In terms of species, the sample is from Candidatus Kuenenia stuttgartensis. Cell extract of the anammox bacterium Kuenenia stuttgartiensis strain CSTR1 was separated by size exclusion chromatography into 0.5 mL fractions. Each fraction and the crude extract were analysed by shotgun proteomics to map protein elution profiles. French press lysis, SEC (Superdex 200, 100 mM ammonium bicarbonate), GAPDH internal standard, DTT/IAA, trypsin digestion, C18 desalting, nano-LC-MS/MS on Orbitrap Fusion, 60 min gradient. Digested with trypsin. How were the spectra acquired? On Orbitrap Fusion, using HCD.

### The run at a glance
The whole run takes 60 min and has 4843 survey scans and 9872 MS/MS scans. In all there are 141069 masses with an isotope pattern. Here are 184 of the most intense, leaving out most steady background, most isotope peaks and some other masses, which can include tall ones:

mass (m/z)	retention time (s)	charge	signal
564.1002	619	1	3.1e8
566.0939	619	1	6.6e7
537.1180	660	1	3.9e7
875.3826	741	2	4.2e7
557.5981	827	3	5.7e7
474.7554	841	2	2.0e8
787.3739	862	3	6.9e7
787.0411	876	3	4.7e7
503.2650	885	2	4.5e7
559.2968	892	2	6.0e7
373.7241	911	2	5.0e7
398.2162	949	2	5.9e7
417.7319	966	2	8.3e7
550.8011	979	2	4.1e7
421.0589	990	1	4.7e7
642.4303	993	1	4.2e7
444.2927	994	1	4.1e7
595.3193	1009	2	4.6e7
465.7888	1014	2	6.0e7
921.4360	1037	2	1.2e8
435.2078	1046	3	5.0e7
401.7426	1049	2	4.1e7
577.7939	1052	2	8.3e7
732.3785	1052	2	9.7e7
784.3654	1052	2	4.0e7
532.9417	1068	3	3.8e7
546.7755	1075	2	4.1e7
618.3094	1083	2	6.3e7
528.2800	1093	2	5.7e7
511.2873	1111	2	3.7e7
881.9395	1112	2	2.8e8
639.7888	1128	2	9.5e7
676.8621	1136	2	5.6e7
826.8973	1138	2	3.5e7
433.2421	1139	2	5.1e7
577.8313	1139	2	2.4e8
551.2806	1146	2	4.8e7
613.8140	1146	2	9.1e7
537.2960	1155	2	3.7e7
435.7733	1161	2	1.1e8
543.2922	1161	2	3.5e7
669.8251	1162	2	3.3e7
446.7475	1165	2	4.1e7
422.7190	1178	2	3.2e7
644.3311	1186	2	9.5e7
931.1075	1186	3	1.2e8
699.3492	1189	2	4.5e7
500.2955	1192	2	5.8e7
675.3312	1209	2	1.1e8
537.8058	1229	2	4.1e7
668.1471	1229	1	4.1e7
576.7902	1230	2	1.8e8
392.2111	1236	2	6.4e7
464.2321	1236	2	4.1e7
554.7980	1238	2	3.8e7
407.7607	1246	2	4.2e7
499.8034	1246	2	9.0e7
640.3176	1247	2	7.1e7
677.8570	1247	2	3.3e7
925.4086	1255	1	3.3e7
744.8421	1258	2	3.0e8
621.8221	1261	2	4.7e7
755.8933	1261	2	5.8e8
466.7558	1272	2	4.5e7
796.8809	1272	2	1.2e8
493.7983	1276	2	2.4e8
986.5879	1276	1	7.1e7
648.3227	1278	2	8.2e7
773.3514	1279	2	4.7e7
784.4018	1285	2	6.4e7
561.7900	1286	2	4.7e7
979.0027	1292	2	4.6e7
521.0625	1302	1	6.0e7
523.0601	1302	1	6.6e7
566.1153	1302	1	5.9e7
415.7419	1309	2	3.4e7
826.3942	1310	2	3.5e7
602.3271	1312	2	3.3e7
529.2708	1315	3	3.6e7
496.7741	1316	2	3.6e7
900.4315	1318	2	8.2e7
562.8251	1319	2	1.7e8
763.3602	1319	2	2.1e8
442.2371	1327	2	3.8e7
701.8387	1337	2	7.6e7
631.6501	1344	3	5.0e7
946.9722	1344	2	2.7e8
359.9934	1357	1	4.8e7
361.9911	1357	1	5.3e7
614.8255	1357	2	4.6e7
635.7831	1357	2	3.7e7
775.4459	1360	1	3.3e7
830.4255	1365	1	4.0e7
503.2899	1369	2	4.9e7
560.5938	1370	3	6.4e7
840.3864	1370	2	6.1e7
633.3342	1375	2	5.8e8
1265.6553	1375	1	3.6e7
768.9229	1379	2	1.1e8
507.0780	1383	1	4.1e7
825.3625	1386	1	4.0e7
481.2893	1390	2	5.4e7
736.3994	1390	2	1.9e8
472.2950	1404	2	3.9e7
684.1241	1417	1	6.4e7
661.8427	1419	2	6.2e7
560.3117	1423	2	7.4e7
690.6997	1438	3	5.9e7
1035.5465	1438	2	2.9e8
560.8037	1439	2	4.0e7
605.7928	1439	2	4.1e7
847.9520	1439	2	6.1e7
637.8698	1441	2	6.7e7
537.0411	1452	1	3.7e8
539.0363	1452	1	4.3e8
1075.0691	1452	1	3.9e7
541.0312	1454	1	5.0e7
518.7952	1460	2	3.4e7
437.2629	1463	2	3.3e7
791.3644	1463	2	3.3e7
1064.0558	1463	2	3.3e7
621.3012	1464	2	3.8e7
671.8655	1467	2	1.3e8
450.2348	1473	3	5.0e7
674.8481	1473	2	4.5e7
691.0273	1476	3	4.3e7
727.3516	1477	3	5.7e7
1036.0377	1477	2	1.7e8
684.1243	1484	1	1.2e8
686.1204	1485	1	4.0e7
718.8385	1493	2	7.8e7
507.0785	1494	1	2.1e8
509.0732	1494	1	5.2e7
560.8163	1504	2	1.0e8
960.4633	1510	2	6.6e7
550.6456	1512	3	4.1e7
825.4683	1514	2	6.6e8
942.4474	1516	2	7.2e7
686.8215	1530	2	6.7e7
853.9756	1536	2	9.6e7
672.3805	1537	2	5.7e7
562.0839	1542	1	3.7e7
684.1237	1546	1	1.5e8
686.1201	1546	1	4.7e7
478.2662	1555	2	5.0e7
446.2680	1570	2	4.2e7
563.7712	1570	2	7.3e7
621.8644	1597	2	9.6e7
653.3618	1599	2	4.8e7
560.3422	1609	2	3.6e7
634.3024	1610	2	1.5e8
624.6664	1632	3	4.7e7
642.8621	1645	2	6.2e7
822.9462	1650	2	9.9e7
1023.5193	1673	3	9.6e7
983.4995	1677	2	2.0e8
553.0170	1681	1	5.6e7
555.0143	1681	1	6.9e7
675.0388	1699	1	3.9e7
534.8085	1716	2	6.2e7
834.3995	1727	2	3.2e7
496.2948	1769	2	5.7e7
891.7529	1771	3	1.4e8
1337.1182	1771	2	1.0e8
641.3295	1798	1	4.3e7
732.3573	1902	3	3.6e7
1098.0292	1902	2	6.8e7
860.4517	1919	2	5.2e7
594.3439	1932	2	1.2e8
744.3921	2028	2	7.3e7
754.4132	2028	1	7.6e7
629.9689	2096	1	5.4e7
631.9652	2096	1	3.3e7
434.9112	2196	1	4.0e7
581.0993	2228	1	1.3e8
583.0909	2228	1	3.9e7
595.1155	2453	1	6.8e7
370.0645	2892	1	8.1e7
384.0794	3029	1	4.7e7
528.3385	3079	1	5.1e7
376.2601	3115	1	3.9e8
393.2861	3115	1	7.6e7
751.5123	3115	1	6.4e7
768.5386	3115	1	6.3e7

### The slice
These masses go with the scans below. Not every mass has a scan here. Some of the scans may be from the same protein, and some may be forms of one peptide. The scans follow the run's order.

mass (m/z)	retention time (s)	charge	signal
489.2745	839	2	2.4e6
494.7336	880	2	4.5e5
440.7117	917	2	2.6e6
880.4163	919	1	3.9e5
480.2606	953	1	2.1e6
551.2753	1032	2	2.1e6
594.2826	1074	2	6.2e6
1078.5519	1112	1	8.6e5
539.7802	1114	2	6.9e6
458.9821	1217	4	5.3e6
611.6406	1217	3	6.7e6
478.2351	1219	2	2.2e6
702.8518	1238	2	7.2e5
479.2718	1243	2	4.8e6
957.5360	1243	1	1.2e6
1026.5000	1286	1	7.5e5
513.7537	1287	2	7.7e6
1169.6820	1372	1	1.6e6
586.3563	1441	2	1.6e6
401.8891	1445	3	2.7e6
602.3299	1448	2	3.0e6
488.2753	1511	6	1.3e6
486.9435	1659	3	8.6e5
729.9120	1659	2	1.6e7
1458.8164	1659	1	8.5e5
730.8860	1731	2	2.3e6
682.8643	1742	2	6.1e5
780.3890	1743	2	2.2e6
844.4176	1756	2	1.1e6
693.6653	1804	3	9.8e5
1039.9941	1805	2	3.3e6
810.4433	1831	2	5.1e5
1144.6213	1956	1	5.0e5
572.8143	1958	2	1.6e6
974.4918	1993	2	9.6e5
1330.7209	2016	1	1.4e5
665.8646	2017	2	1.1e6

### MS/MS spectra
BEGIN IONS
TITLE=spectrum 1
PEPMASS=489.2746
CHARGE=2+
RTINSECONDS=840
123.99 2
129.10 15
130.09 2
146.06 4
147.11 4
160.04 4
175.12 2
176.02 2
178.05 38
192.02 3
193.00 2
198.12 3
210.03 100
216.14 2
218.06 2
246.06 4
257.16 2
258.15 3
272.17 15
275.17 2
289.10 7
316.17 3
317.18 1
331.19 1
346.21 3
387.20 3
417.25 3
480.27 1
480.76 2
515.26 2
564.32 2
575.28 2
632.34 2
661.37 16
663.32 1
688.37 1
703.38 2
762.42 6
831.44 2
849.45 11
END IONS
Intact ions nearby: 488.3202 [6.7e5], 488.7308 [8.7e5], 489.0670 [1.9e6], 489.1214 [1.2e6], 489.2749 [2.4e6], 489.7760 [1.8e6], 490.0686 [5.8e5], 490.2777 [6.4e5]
Peptide candidates:
1. KSTPFAAQK: 99%
Matched peaks: y1 +K = 147.11 | y2 +Q = 275.17 | y3 +A = 346.21 | y4 +A = 417.25 | y5 +F = 564.32 | y6 +P = 661.37 | y6++ = 331.19 | y7 +T = 762.42 | y8 +S = 849.45 | b2 +KS = 216.14 | b3 +T = 317.18 | b6 +PFA = 632.34 | b7 +A = 703.38 | b8 +Q = 831.44 | y1-H2O = 129.10 | y1-NH3 = 130.09 | y2-H2O = 257.16 | y2-NH3 = 258.15 | b2-H2O = 198.12 | precursor-H2O++ = 480.27 | precursor-NH3++ = 480.76 | int. PFA = 316.17 | int. PFAA = 387.20 | int. PFAAQ = 515.26

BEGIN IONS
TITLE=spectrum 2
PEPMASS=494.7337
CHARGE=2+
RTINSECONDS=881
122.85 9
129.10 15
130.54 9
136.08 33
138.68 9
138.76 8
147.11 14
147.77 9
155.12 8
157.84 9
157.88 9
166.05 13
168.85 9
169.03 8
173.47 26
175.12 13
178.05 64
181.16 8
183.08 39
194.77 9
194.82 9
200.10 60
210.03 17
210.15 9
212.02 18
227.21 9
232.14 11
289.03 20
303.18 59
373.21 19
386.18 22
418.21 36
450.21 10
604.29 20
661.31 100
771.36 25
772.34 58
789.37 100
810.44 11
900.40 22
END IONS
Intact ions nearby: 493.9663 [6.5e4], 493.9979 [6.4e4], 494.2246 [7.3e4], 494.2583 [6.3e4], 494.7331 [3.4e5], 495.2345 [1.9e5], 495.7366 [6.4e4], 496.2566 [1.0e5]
Peptide candidates:
1. AQQGWDAGR: 99%
Matched peaks: y1 +R = 175.12 | y2 +G = 232.14 | y3 +A = 303.18 | y4 +D = 418.21 | y5 +W = 604.29 | y6 +G = 661.31 | y7 +Q = 789.37 | b2 +AQ = 200.10 | y7-H2O = 771.36 | y7-NH3 = 772.34 | y7-H2O++ = 386.18 | y8-NH3 = 900.40 | y8-H2O++ = 450.21 | b2-NH3 = 183.08

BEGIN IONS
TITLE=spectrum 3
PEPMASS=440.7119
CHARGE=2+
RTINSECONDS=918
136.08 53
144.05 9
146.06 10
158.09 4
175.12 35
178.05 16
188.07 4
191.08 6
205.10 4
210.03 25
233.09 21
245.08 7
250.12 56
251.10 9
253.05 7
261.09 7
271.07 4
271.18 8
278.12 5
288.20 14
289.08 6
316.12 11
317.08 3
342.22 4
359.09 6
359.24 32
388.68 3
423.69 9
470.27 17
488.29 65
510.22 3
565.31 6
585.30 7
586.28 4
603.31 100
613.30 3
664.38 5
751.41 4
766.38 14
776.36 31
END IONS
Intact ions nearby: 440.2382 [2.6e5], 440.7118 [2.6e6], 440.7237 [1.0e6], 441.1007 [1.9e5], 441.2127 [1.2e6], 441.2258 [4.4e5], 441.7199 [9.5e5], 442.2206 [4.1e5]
Peptide candidates:
1. NYDEAIR: 99%
Matched peaks: y1 +R = 175.12 | y2 +I = 288.20 | y3 +A = 359.24 | y4 +E = 488.29 | y5 +D = 603.31 | y6 +Y = 766.38 | b2 +NY = 278.12 | y1-NH3 = 158.09 | y2-NH3 = 271.18 | y3-NH3 = 342.22 | y4-H2O = 470.27 | y5-H2O = 585.30 | y5-NH3 = 586.28 | b2-NH3 = 261.09 | a2 = 250.12 | int. DE = 245.08 | int. DEA = 316.12 | imm(Y) = 136.08

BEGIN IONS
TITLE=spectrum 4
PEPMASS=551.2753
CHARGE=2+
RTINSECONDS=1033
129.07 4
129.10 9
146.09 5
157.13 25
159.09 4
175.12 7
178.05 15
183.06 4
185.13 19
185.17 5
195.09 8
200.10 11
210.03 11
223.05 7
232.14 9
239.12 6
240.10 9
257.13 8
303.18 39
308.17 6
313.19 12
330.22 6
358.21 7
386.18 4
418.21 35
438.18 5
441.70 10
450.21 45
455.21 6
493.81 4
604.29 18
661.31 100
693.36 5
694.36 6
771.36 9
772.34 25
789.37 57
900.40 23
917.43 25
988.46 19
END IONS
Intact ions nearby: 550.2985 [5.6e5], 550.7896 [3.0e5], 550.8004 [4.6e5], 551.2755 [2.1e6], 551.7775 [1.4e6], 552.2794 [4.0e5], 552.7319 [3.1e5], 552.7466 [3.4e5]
Against scan 2, this peptide measures about 113.08 Da heavier. Recurring here: that scan's y1, y2, y3, y4, y5, y6 and y7. Shifted by that mass: scan 2's b2 to 313.19 (b3 here).
Peptide candidates:
1. LAQQGWDAGR: 99%
Matched peaks: y1 +R = 175.12 | y2 +G = 232.14 | y3 +A = 303.18 | y4 +D = 418.21 | y5 +W = 604.29 | y6 +G = 661.31 | y7 +Q = 789.37 | y8 +Q = 917.43 | y9 +A = 988.46 | b2 +LA = 185.13 | b3 +Q = 313.19 | y7-H2O = 771.36 | y7-NH3 = 772.34 | y7-H2O++ = 386.18 | y8-NH3 = 900.40 | y8-H2O++ = 450.21 | a2 = 157.13 | int. AG = 129.07 | int. AQ = 200.10 | int. QQ = 257.13 | imm(W) = 159.09

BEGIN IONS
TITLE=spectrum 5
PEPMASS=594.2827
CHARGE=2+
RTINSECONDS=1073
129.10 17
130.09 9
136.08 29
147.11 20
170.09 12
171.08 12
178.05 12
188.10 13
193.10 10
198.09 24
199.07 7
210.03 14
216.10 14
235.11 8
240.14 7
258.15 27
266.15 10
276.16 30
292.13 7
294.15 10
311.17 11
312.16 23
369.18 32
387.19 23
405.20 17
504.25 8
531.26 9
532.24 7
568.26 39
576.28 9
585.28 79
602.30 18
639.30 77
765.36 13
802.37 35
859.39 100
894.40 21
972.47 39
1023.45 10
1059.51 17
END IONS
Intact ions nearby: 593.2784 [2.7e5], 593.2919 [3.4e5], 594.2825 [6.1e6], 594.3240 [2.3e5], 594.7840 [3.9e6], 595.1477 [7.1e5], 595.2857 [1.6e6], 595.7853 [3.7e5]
Peptide candidates:
1. QSLGYAYEEK: 99%
Matched peaks: y1 +K = 147.11 | y2 +E = 276.16 | y3 +E = 405.20 | y4 +Y = 568.26 | y5 +A = 639.30 | y6 +Y = 802.37 | y7 +G = 859.39 | y8 +L = 972.47 | y9 +S = 1059.51 | b2 +QS = 216.10 | y1-H2O = 129.10 | y1-NH3 = 130.09 | y2-H2O = 258.15 | y3-H2O = 387.19 | b2-H2O = 198.09 | b2-NH3 = 199.07 | b3-H2O = 311.17 | b3-NH3 = 312.16 | b4-NH3 = 369.18 | b5-H2O = 531.26 | b5-NH3 = 532.24 | b6-H2O = 602.30 | b7-H2O = 765.36 | b8-H2O = 894.40 | b9-H2O = 1023.45 | a2 = 188.10 | precursor-H2O++ = 585.28 | int. YA = 235.11 | int. GYA = 292.13 | imm(Y) = 136.08

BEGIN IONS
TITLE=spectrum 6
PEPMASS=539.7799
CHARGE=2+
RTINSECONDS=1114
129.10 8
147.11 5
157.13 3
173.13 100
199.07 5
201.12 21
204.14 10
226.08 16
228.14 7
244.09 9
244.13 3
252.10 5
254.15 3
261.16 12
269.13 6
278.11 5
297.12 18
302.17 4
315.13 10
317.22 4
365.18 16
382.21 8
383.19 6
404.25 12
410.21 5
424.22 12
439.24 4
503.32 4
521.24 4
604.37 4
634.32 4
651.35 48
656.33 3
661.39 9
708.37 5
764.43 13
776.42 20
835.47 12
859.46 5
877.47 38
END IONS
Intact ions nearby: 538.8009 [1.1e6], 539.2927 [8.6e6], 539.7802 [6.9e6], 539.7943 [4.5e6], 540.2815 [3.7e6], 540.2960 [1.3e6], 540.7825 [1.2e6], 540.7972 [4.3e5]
Peptide candidates:
1. ENAILNYNK: 99%
Matched peaks: y1 +K = 147.11 | y2 +N = 261.16 | y3 +Y = 424.22 | y5 +LN = 651.35 | y6 +I = 764.43 | y7 +A = 835.47 | b2 +EN = 244.09 | b3 +A = 315.13 | y1-H2O = 129.10 | y2-NH3 = 244.13 | y4-NH3 = 521.24 | y5-NH3 = 634.32 | b2-H2O = 226.08 | b3-H2O = 297.12 | b4-H2O = 410.21
Likely also present: SITNGTVSIGK (2+), giving b2 = 201.12 | y2 = 204.14 | b3 = 302.17 | y3 = 317.22 | y4 = 404.25 | y5 = 503.32 | y6 = 604.37 | y7 = 661.39

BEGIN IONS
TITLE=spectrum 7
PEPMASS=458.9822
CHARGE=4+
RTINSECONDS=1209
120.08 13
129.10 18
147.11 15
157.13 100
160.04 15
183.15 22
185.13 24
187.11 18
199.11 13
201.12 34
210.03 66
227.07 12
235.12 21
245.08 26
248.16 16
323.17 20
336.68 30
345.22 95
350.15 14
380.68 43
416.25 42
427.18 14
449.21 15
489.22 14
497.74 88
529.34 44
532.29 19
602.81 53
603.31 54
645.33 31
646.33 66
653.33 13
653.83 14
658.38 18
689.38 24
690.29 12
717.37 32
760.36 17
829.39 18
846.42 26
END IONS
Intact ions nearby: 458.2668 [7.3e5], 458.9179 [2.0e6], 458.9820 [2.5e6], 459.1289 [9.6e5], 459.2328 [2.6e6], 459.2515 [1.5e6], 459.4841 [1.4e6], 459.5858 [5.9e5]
Peptide candidates:
1. AIEDVTPLPHN[+0.9840]GC[+57.0215]RPR: 90%
Matched peaks: y5 = 645.33 | y5++ = 323.17 | y6 +N[+0.9840] = 760.36 | y6++ = 380.68 | y7++ +H = 449.21 | y8++ +P = 497.74 | y10++ +PL = 602.81 | y11++ +T = 653.33 | b2 +AI = 185.13 | y8-NH3++ = 489.22 | a2 = 157.13 | int. PHN[+0.9840] = 350.15 | y10++ 13C = 603.31 | y11++ 13C = 653.83

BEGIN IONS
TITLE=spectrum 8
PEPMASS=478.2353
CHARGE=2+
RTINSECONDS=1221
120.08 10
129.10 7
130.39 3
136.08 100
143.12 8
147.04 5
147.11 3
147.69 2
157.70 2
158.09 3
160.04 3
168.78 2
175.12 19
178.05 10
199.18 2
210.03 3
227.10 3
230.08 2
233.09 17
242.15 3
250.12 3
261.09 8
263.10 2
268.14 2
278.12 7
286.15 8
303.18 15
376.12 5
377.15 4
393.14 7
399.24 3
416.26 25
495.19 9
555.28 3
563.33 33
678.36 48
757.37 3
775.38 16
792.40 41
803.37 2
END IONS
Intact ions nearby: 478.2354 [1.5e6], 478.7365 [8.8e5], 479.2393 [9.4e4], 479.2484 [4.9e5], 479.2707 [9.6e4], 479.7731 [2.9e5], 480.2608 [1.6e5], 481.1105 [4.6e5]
Peptide candidates:
1. YNDFLQR: 99%
Matched peaks: y1 +R = 175.12 | y2 +Q = 303.18 | y3 +L = 416.26 | y4 +F = 563.33 | y5 +D = 678.36 | y6 +N = 792.40 | b2 +YN = 278.12 | b3 +D = 393.14 | y1-NH3 = 158.09 | y2-NH3 = 286.15 | y3-NH3 = 399.24 | y6-NH3 = 775.38 | b2-NH3 = 261.09 | b3-NH3 = 376.12 | a2 = 250.12 | int. ND = 230.08 | int. LQ = 242.15 | int. DF = 263.10 | int. NDF = 377.15 | imm(F) = 120.08 | imm(Y) = 136.08

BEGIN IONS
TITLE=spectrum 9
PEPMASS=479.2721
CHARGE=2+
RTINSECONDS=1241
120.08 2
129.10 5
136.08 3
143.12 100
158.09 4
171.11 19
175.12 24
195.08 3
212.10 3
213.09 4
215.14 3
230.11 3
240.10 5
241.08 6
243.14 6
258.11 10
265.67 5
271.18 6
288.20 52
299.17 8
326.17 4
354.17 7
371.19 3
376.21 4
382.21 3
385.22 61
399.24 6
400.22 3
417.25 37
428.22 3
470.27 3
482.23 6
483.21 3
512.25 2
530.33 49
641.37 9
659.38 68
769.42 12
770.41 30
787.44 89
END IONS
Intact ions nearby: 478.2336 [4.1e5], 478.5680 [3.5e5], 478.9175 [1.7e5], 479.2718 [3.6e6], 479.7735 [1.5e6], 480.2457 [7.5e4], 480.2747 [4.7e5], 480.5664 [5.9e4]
Peptide candidates:
1. GIQEIEIR: 99%
Matched peaks: y1 +R = 175.12 | y2 +I = 288.20 | y3 +E = 417.25 | y4 +I = 530.33 | y4++ = 265.67 | y5 +E = 659.38 | y6 +Q = 787.44 | b2 +GI = 171.11 | b3 +Q = 299.17 | b4 +E = 428.22 | y1-NH3 = 158.09 | y3-H2O = 399.24 | y3-NH3 = 400.22 | y5-H2O = 641.37 | y6-H2O = 769.42 | y6-NH3 = 770.41 | y6-H2O++ = 385.22 | a2 = 143.12 | a3 = 271.18 | precursor-H2O++ = 470.27 | int. EI-CO = 215.14 | int. QE-CO = 230.11 | int. QE-H2O = 240.10 | int. EI = 243.14 | int. QE = 258.11 | int. IQE = 371.19

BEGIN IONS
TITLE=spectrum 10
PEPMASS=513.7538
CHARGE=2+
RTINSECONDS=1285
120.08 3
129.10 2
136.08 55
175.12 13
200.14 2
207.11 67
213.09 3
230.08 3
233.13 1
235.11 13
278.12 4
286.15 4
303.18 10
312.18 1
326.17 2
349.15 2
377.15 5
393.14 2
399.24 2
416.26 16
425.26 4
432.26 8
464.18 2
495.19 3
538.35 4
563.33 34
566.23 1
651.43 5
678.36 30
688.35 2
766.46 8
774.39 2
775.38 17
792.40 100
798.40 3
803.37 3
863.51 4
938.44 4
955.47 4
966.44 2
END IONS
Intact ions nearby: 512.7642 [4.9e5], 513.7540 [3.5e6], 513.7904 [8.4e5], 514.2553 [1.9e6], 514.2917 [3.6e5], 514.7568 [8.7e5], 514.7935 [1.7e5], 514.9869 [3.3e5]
Relative to scan 8, the neutral mass is about 71.04 Da heavier. Shared peaks include that scan's y1, y2, y3, y4, y5 and y6. Moved by the same mass: scan 8's b2 to 349.15 (b3 here), b3 to 464.18 (b4 here).
Peptide candidates:
1. AYNDFLQR: 99%
Matched peaks: y1 +R = 175.12 | y2 +Q = 303.18 | y3 +L = 416.26 | y4 +F = 563.33 | y5 +D = 678.36 | y6 +N = 792.40 | y7 +Y = 955.47 | b2 +AY = 235.11 | b3 +N = 349.15 | b4 +D = 464.18 | y2-NH3 = 286.15 | y3-NH3 = 399.24 | y6-H2O = 774.39 | y6-NH3 = 775.38 | y7-NH3 = 938.44 | a2 = 207.11 | int. ND = 230.08 | int. YN = 278.12 | int. NDF = 377.15 | int. YND = 393.14 | imm(F) = 120.08 | imm(Y) = 136.08

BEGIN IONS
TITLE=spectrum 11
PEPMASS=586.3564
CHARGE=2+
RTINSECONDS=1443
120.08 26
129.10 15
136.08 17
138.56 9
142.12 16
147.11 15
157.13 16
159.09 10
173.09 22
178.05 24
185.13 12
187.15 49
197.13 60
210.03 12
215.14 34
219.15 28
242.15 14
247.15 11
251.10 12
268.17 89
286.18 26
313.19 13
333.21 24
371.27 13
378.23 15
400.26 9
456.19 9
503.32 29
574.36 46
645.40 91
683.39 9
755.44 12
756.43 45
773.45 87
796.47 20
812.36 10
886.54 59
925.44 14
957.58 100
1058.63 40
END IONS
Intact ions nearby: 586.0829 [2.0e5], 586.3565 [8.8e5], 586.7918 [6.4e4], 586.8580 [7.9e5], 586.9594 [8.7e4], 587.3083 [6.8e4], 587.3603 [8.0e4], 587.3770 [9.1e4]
Peptide candidates:
1. ITALQAAGLSVK: 99%
Matched peaks: y1 +K = 147.11 | y3 +SV = 333.21 | y5 +GL = 503.32 | y6 +A = 574.36 | y7 +A = 645.40 | y8 +Q = 773.45 | y9 +L = 886.54 | y10 +A = 957.58 | y11 +T = 1058.63 | b2 +IT = 215.14 | b3 +A = 286.18 | y1-H2O = 129.10 | y8-H2O = 755.44 | y8-NH3 = 756.43 | y8-H2O++ = 378.23 | b2-H2O = 197.13 | b3-H2O = 268.17 | a2 = 187.15 | int. AL-CO = 157.13 | int. TA = 173.09 | int. AL = 185.13 | int. LQ = 242.15 | int. ALQ = 313.19

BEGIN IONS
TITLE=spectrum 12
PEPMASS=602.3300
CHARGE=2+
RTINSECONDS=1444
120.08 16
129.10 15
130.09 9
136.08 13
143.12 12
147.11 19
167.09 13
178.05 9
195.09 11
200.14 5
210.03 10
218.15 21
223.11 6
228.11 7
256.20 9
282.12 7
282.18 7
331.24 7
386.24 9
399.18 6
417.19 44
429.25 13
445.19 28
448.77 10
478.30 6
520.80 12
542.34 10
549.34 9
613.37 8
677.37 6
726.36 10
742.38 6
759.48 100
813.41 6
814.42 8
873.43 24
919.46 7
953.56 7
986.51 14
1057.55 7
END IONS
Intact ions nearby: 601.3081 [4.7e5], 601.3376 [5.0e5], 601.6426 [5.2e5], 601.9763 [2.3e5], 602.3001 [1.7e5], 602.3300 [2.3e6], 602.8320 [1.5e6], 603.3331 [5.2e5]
Peptide candidates:
1. YSGHPIAFLAK: 99%
Matched peaks: y1 +K = 147.11 | y2 +A = 218.15 | y3 +L = 331.24 | y4 +F = 478.30 | y5 +A = 549.34 | y7 +PI = 759.48 | y8++ +H = 448.77 | y9 +G = 953.56 | y10++ +S = 520.80 | b4 = 445.19 | b7 +PIA = 726.36 | b8 +F = 873.43 | b9 +L = 986.51 | b10 +A = 1057.55 | y1-H2O = 129.10 | y1-NH3 = 130.09 | y2-H2O = 200.14 | a2 = 223.11 | a4 = 417.19 | int. GH-CO = 167.09 | int. GH = 195.09 | int. SGH = 282.12 | int. PIA = 282.18 | int. PIAF = 429.25 | int. PIAFL = 542.34 | int. PIAFLA = 613.37 | imm(F) = 120.08 | imm(Y) = 136.08

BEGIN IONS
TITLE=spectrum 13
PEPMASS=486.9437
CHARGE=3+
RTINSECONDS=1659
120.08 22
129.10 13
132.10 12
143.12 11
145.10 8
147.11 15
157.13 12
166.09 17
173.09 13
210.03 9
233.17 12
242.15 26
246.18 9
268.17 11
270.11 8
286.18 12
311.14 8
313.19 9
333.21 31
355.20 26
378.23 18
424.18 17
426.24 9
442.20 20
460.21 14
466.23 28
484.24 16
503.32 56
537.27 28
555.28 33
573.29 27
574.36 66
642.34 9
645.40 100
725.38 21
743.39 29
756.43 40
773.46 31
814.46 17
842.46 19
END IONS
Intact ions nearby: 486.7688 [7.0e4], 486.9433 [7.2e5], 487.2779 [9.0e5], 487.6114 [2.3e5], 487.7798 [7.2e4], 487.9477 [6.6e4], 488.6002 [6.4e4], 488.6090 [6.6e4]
Relative to scan 11, this peptide measures about 287.11 Da heavier. Recurring here: scan 11's y1, y3, y5, y6, y7 and y8. Moved by the same mass: scan 11's b3 to 573.29 (b6 here).
Peptide candidates:
1. ESAITALQAAGLSVK: 99%
Matched peaks: y1 +K = 147.11 | y2 +V = 246.18 | y3 +S = 333.21 | y5 +GL = 503.32 | y6 +A = 574.36 | y7 +A = 645.40 | y8 +Q = 773.46 | b6 = 573.29 | y1-H2O = 129.10 | y8-NH3 = 756.43 | y8-H2O++ = 378.23 | b3-H2O = 270.11 | b5-H2O = 484.24 | b6-H2O = 555.28 | int. TA-CO = 145.10 | int. TA = 173.09 | int. LQ = 242.15 | int. AIT-H2O = 268.17 | int. AIT = 286.18 | int. ALQ = 313.19

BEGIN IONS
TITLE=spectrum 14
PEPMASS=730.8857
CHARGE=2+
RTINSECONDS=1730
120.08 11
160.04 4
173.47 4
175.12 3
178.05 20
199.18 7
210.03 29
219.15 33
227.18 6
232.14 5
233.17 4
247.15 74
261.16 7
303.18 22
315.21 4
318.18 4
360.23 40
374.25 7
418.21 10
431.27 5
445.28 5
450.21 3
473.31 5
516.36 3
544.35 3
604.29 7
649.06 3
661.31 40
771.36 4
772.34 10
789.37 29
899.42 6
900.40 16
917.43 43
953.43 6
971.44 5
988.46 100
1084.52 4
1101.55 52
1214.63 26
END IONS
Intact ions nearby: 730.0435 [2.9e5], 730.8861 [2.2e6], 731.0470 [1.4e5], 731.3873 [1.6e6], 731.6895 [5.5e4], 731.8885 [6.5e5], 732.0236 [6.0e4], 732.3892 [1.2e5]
Compared with scan 4, this peptide measures about 359.22 Da heavier. The peaks in common include that scan's y2, y3, y4, y5, y6, y7, y8 and y9. Moved by the same mass: that scan's b2 to 544.35 (b5 here).
Peptide candidates:
1. VFLLAQQGWDAGR: 99%
Matched peaks: y1 +R = 175.12 | y2 +G = 232.14 | y3 +A = 303.18 | y4 +D = 418.21 | y5 +W = 604.29 | y6 +G = 661.31 | y7 +Q = 789.37 | y8 +Q = 917.43 | y9 +A = 988.46 | y10 +L = 1101.55 | y11 +L = 1214.63 | b2 +VF = 247.15 | b3 +L = 360.23 | b4 +L = 473.31 | b5 +A = 544.35 | y7-H2O = 771.36 | y7-NH3 = 772.34 | y8-H2O = 899.42 | y8-NH3 = 900.40 | y8-H2O++ = 450.21 | y9-NH3 = 971.44 | y10-NH3 = 1084.52 | a2 = 219.15 | a5 = 516.36 | int. LL-CO = 199.18 | int. LL = 227.18 | int. FL-CO = 233.17 | int. FL = 261.16 | int. FLL = 374.25 | int. FLLA = 445.28 | imm(F) = 120.08

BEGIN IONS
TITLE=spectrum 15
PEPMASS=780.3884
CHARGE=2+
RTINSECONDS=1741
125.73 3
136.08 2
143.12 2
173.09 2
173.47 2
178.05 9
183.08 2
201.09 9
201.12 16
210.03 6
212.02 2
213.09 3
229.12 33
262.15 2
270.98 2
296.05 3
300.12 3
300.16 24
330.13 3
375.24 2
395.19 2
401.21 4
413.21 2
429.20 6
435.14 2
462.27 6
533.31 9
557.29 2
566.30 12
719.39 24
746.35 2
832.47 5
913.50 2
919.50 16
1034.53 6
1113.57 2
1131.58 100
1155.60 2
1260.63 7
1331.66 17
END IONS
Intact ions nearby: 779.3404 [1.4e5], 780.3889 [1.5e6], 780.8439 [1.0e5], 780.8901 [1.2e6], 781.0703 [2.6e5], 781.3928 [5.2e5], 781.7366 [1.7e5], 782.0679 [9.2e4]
Peptide candidates:
1. VEAEPDSIWASLSR: 99%
Matched peaks: y2 +SR = 262.15 | y3 +L = 375.24 | y4 +S = 462.27 | y5 +A = 533.31 | y6 +W = 719.39 | y7 +I = 832.47 | y8 +S = 919.50 | y9 +D = 1034.53 | y10 +P = 1131.58 | y10++ = 566.30 | y11 +E = 1260.63 | y12 +A = 1331.66 | b2 +VE = 229.12 | b3 +A = 300.16 | b4 +E = 429.20 | y10-H2O = 1113.57 | y10-H2O++ = 557.29 | a2 = 201.12 | a4 = 401.21 | int. EA-CO = 173.09 | int. EA-H2O = 183.08 | int. EA = 201.09 | int. PD = 213.09 | int. PDS = 300.12 | int. EAE = 330.13 | int. PDSI = 413.21

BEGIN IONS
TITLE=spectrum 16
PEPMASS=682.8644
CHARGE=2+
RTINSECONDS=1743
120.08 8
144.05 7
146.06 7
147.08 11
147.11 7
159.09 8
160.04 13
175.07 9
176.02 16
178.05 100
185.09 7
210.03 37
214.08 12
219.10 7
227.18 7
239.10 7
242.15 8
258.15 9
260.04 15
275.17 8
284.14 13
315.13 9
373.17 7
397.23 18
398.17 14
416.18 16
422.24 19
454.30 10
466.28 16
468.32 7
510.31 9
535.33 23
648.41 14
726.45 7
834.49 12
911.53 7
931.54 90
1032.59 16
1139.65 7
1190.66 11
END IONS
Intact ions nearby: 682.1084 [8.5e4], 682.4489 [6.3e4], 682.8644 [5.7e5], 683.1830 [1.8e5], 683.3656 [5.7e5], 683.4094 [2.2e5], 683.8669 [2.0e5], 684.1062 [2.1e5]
Peptide candidates:
1. SSGTTPWILFQK: 99%
Matched peaks: y1 +K = 147.11 | y2 +Q = 275.17 | y3 +F = 422.24 | y4 +L = 535.33 | y5 +I = 648.41 | y6 +W = 834.49 | y7 +P = 931.54 | y7++ = 466.28 | y8 +T = 1032.59 | y10 +GT = 1190.66 | b2 +SS = 175.07 | y2-NH3 = 258.15 | b3-H2O = 214.08 | b4-H2O = 315.13 | b5-H2O = 416.18 | a2 = 147.08 | int. IL = 227.18 | int. PW = 284.14 | int. PWI = 397.23 | int. PWIL = 510.31 | imm(F) = 120.08 | imm(W) = 159.09

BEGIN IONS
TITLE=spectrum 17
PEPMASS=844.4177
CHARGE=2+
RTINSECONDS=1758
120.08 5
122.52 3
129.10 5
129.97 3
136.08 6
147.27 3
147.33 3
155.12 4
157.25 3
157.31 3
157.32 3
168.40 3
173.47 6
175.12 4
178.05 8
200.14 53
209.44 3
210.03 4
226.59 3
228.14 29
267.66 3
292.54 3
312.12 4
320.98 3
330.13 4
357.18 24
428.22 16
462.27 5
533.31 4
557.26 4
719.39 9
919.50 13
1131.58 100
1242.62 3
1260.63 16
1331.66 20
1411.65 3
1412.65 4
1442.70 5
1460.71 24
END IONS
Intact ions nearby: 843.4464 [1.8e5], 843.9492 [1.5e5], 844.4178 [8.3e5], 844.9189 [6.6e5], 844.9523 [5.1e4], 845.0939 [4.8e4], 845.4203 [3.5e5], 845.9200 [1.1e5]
Against scan 15, this peptide measures about 128.06 Da heavier. Recurring here: scan 15's y4, y5, y6, y8, y10, y11 and y12. Moved by the same mass: scan 15's b2 to 357.18 (b3 here), b3 to 428.22 (b4 here), b4 to 557.26 (b5 here).
Peptide candidates:
1. [+57.0215]-AVEAEPDSIWASLSR: 70%
Matched peaks: y1 +R = 175.12 | y4 +SLS = 462.27 | y5 +A = 533.31 | y6 +W = 719.39 | y8 +SI = 919.50 | y10 +PD = 1131.58 | y11 +E = 1260.63 | y12 +A = 1331.66 | y13 +E = 1460.71 | b2 +[+57.0215]-AV = 228.14 | b3 +E = 357.18 | b4 +A = 428.22 | b5 +E = 557.26 | y11-H2O = 1242.62 | y13-H2O = 1442.70 | a2 = 200.14 | int. EAE-H2O = 312.12 | int. EAE = 330.13

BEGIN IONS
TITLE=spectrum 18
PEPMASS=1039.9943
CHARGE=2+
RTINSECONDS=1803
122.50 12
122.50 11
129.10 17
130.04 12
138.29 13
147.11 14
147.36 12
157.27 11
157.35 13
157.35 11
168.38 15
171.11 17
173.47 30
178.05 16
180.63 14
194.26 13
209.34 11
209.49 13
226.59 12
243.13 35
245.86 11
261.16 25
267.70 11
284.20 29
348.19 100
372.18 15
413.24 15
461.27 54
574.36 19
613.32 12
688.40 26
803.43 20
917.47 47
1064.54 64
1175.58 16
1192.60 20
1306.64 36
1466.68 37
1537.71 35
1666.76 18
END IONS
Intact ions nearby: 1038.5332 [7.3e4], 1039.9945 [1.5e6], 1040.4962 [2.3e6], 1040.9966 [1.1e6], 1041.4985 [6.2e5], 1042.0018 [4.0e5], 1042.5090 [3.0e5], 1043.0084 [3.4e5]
Peptide candidates:
1. GLLEEAC[+57.0215]NQFNDNLLSNK: 99%
Matched peaks: y1 +K = 147.11 | y2 +N = 261.16 | y3 +S = 348.19 | y4 +L = 461.27 | y5 +L = 574.36 | y6 +N = 688.40 | y7 +D = 803.43 | y8 +N = 917.47 | y9 +F = 1064.54 | y10 +Q = 1192.60 | y11 +N = 1306.64 | y12 +C[+57.0215] = 1466.68 | y13 +A = 1537.71 | y14 +E = 1666.76 | b2 +GL = 171.11 | b3 +L = 284.20 | b4 +E = 413.24 | b6 +EA = 613.32 | y1-H2O = 129.10 | y10-NH3 = 1175.58 | int. LE = 243.13 | int. LEE = 372.18

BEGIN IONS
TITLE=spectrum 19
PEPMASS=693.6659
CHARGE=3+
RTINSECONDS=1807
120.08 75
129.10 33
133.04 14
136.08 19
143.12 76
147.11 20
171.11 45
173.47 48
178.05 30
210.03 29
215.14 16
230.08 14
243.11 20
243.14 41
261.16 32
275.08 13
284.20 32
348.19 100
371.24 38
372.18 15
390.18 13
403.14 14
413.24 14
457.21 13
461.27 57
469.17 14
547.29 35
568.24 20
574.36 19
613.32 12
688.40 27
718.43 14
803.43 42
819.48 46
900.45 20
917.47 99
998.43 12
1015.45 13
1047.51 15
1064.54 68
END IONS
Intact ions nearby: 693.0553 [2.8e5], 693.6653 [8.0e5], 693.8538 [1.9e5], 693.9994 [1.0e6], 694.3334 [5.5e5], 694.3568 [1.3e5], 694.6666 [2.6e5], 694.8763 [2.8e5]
Same neutral mass as scan 18, at another charge and at about the same time. The peaks in common include scan 18's y2, y3, y4, y5, y6, y7, y8 and y9.
Peptide candidates:
1. GLLEEAC[+57.0215]NQFNDNLLSNK: 99%
Matched peaks: y1 +K = 147.11 | y2 +N = 261.16 | y3 +S = 348.19 | y4 +L = 461.27 | y5 +L = 574.36 | y6 +N = 688.40 | y7 +D = 803.43 | y8 +N = 917.47 | y9 +F = 1064.54 | b2 +GL = 171.11 | b3 +L = 284.20 | b4 +E = 413.24 | b6 +EA = 613.32 | b9 +C[+57.0215]NQ = 1015.45 | y1-H2O = 129.10 | y8-NH3 = 900.45 | y9-NH3 = 1047.51 | b9-NH3 = 998.43 | a2 = 143.12 | int. LE-CO = 215.14 | int. ND = 230.08 | int. NQ = 243.11 | int. LE = 243.14 | int. C[+57.0215]N = 275.08 | int. LEE = 372.18 | int. NQF = 390.18 | int. C[+57.0215]NQ = 403.14 | int. NDNL = 457.21 | imm(F) = 120.08 | imm(C(cam)) = 133.04

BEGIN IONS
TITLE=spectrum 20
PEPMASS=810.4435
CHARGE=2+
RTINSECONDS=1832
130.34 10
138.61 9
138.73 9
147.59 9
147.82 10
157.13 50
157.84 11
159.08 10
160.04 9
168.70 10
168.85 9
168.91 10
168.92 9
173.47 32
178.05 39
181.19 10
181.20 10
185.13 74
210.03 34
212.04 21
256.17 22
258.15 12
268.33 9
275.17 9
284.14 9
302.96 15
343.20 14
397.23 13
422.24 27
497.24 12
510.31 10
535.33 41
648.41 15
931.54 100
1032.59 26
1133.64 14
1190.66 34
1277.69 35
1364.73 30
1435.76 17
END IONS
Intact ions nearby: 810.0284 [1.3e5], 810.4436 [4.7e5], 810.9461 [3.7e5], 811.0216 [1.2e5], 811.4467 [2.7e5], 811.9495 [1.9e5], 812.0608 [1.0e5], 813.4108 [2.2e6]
Compared with scan 16, the neutral mass is about 255.16 Da heavier. Recurring here: that scan's y2, y3, y4, y5, y7, y8 and y10.
Peptide candidates:
1. ALASSGTTPWILFQK: 99%
Matched peaks: y2 +QK = 275.17 | y3 +F = 422.24 | y4 +L = 535.33 | y5 +I = 648.41 | y7 +PW = 931.54 | y8 +T = 1032.59 | y9 +T = 1133.64 | y10 +G = 1190.66 | y11 +S = 1277.69 | y12 +S = 1364.73 | y13 +A = 1435.76 | b2 +AL = 185.13 | b3 +A = 256.17 | b4 +S = 343.20 | y2-NH3 = 258.15 | a2 = 157.13 | int. AS = 159.08 | int. PW = 284.14 | int. PWI = 397.23 | int. PWIL = 510.31

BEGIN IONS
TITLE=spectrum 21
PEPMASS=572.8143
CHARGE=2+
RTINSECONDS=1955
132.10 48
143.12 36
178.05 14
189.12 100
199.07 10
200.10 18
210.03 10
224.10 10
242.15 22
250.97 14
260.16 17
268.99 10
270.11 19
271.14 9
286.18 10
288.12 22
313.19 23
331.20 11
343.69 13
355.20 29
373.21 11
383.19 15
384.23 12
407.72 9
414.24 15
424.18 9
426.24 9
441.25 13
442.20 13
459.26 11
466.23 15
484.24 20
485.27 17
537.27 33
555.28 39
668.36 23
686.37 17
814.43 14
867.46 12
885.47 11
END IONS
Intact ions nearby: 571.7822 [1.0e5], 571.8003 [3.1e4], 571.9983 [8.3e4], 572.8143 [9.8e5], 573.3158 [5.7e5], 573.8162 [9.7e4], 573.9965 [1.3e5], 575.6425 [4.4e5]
Against scan 13, this peptide measures about 314.20 Da lighter. Shifted by that mass: that scan's y5 to 189.12 (y2 here), y6 to 260.16 (y3 here), y7 to 331.20 (y4 here), y8 to 459.26 (y5 here).
Peptide candidates:
1. ESAITALQAAGL: 99%
Matched peaks: y1 +L = 132.10 | y2 +G = 189.12 | y3 +A = 260.16 | y4 +A = 331.20 | y5 +Q = 459.26 | b3 +ESA = 288.12 | b7 = 686.37 | b8 +Q = 814.43 | b9 +A = 885.47 | y3-H2O = 242.15 | y4-H2O = 313.19 | b2-H2O = 199.07 | b3-H2O = 270.11 | b4-H2O = 383.19 | b5-H2O = 484.24 | b6-H2O = 555.28 | b7-H2O = 668.36 | b9-H2O = 867.46 | int. QA = 200.10 | int. QAA = 271.14 | int. AIT = 286.18 | int. SAIT = 373.21 | int. ALQA = 384.23 | int. TALQ = 414.24

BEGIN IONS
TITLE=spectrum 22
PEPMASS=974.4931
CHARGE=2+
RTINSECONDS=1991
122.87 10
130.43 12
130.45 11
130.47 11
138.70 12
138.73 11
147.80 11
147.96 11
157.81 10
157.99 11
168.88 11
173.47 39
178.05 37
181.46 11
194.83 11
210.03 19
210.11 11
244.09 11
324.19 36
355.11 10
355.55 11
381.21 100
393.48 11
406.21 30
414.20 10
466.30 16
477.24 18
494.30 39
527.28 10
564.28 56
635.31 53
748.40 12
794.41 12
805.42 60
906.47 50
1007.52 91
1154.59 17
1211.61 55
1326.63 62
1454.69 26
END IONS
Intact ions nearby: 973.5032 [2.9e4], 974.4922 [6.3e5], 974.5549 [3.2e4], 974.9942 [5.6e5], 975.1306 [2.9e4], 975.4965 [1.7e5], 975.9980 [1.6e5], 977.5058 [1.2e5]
Peptide candidates: no reliable match

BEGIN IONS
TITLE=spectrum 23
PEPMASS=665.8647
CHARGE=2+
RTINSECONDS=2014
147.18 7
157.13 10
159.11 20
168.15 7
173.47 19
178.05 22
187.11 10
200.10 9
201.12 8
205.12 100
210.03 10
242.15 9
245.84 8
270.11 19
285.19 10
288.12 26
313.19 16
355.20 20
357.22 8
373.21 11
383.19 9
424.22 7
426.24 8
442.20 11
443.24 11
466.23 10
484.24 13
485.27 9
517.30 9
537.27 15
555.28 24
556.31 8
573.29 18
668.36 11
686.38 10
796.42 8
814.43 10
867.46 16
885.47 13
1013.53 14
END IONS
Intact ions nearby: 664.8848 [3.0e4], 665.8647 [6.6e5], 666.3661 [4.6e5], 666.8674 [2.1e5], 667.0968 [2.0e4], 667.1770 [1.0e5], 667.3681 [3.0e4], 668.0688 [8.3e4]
Relative to scan 13, the neutral mass is about 128.09 Da lighter. The peaks in common include scan 13's b6. Moved by the same mass: that scan's y3 to 205.12 (y2 here), y7 to 517.30 (y6 here).
Peptide candidates:
1. ESAITALQAAGLSV: 99%
Matched peaks: y2 +SV = 205.12 | y6 = 517.30 | b3 +ESA = 288.12 | b6 +ITA = 573.29 | b7 +L = 686.38 | b8 +Q = 814.43 | b9 +A = 885.47 | b11 +AG = 1013.53 | y2-H2O = 187.11 | y4-H2O = 357.22 | b3-H2O = 270.11 | b4-H2O = 383.19 | b5-H2O = 484.24 | b6-H2O = 555.28 | b7-H2O = 668.36 | b8-H2O = 796.42 | b9-H2O = 867.46 | int. QA = 200.10 | int. LS = 201.12 | int. LQ = 242.15 | int. ALQ = 313.19 | int. SAIT = 373.21

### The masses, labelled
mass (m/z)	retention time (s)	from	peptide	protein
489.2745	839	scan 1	KSTPFAAQK	rpsK
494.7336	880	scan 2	AQQGWDAGR	Uncharacterized protein (Q1Q690)
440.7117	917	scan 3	NYDEAIR	Uncharacterized protein (Q1Q690)
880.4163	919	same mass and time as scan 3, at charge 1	NYDEAIR	Uncharacterized protein (Q1Q690)
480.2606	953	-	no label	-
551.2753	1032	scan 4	LAQQGWDAGR	Uncharacterized protein (Q1Q690)
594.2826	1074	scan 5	QSLGYAYEEK	Uncharacterized protein (Q1Q690)
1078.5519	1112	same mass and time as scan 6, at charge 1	ENAILNYNK	Uncharacterized protein (Q1Q690)
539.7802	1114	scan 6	ENAILNYNK	Uncharacterized protein (Q1Q690)
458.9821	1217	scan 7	AIEDVTPLPHN[+0.9840]GC[+57.0215]RPR	rpsK
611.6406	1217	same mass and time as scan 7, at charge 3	AIEDVTPLPHN[+0.9840]GC[+57.0215]RPR	rpsK
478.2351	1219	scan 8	YNDFLQR	Uncharacterized protein (Q1Q690)
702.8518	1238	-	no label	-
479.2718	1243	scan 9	GIQEIEIR	rpsK
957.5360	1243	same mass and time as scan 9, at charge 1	GIQEIEIR	rpsK
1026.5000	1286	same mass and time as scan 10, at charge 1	AYNDFLQR	Uncharacterized protein (Q1Q690)
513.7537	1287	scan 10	AYNDFLQR	Uncharacterized protein (Q1Q690)
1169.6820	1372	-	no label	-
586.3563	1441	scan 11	ITALQAAGLSVK	rpsK
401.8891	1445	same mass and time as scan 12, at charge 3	YSGHPIAFLAK	Uncharacterized protein (Q1Q690)
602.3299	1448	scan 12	YSGHPIAFLAK	Uncharacterized protein (Q1Q690)
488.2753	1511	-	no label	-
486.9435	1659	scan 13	ESAITALQAAGLSVK	rpsK
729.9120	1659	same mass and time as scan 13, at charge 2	ESAITALQAAGLSVK	rpsK
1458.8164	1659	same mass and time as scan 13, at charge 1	ESAITALQAAGLSVK	rpsK
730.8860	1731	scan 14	VFLLAQQGWDAGR	Uncharacterized protein (Q1Q690)
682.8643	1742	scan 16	SSGTTPWILFQK	Uncharacterized protein (Q1Q690)
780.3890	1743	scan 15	VEAEPDSIWASLSR	Uncharacterized protein (Q1Q690)
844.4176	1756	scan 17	[+57.0215]-AVEAEPDSIWASLSR (uncertain)	Uncharacterized protein (Q1Q690), if the peptide is right
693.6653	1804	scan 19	GLLEEAC[+57.0215]NQFNDNLLSNK	Uncharacterized protein (Q1Q690)
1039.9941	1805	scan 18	GLLEEAC[+57.0215]NQFNDNLLSNK	Uncharacterized protein (Q1Q690)
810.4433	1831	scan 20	ALASSGTTPWILFQK	Uncharacterized protein (Q1Q690)
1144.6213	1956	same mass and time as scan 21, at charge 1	ESAITALQAAGL	rpsK
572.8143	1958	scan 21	ESAITALQAAGL	rpsK
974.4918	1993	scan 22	no label	-
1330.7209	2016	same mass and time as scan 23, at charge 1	ESAITALQAAGLSV	rpsK
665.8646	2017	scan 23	ESAITALQAAGLSV	rpsK

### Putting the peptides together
- Scans 1, 7, 9, 11, 13, 21 and 23: 7 peptides of Small ribosomal subunit protein uS11 (rpsK, Q1Q170, Kuenenia stuttgartiensis). These scans cover residues 53-61, 74-81 and 90-120 of its 125 residues.
- Scans 2, 3, 4, 5, 6, 8, 10, 12, 14, 15, 16, 18, 19 and 20: 13 peptides of Uncharacterized protein (kuste2346, Q1Q690, Kuenenia stuttgartiensis). These scans cover residues 96-110, 119-185, 194-202 and 204-217 of its 224 residues. Scan 17 may belong here too.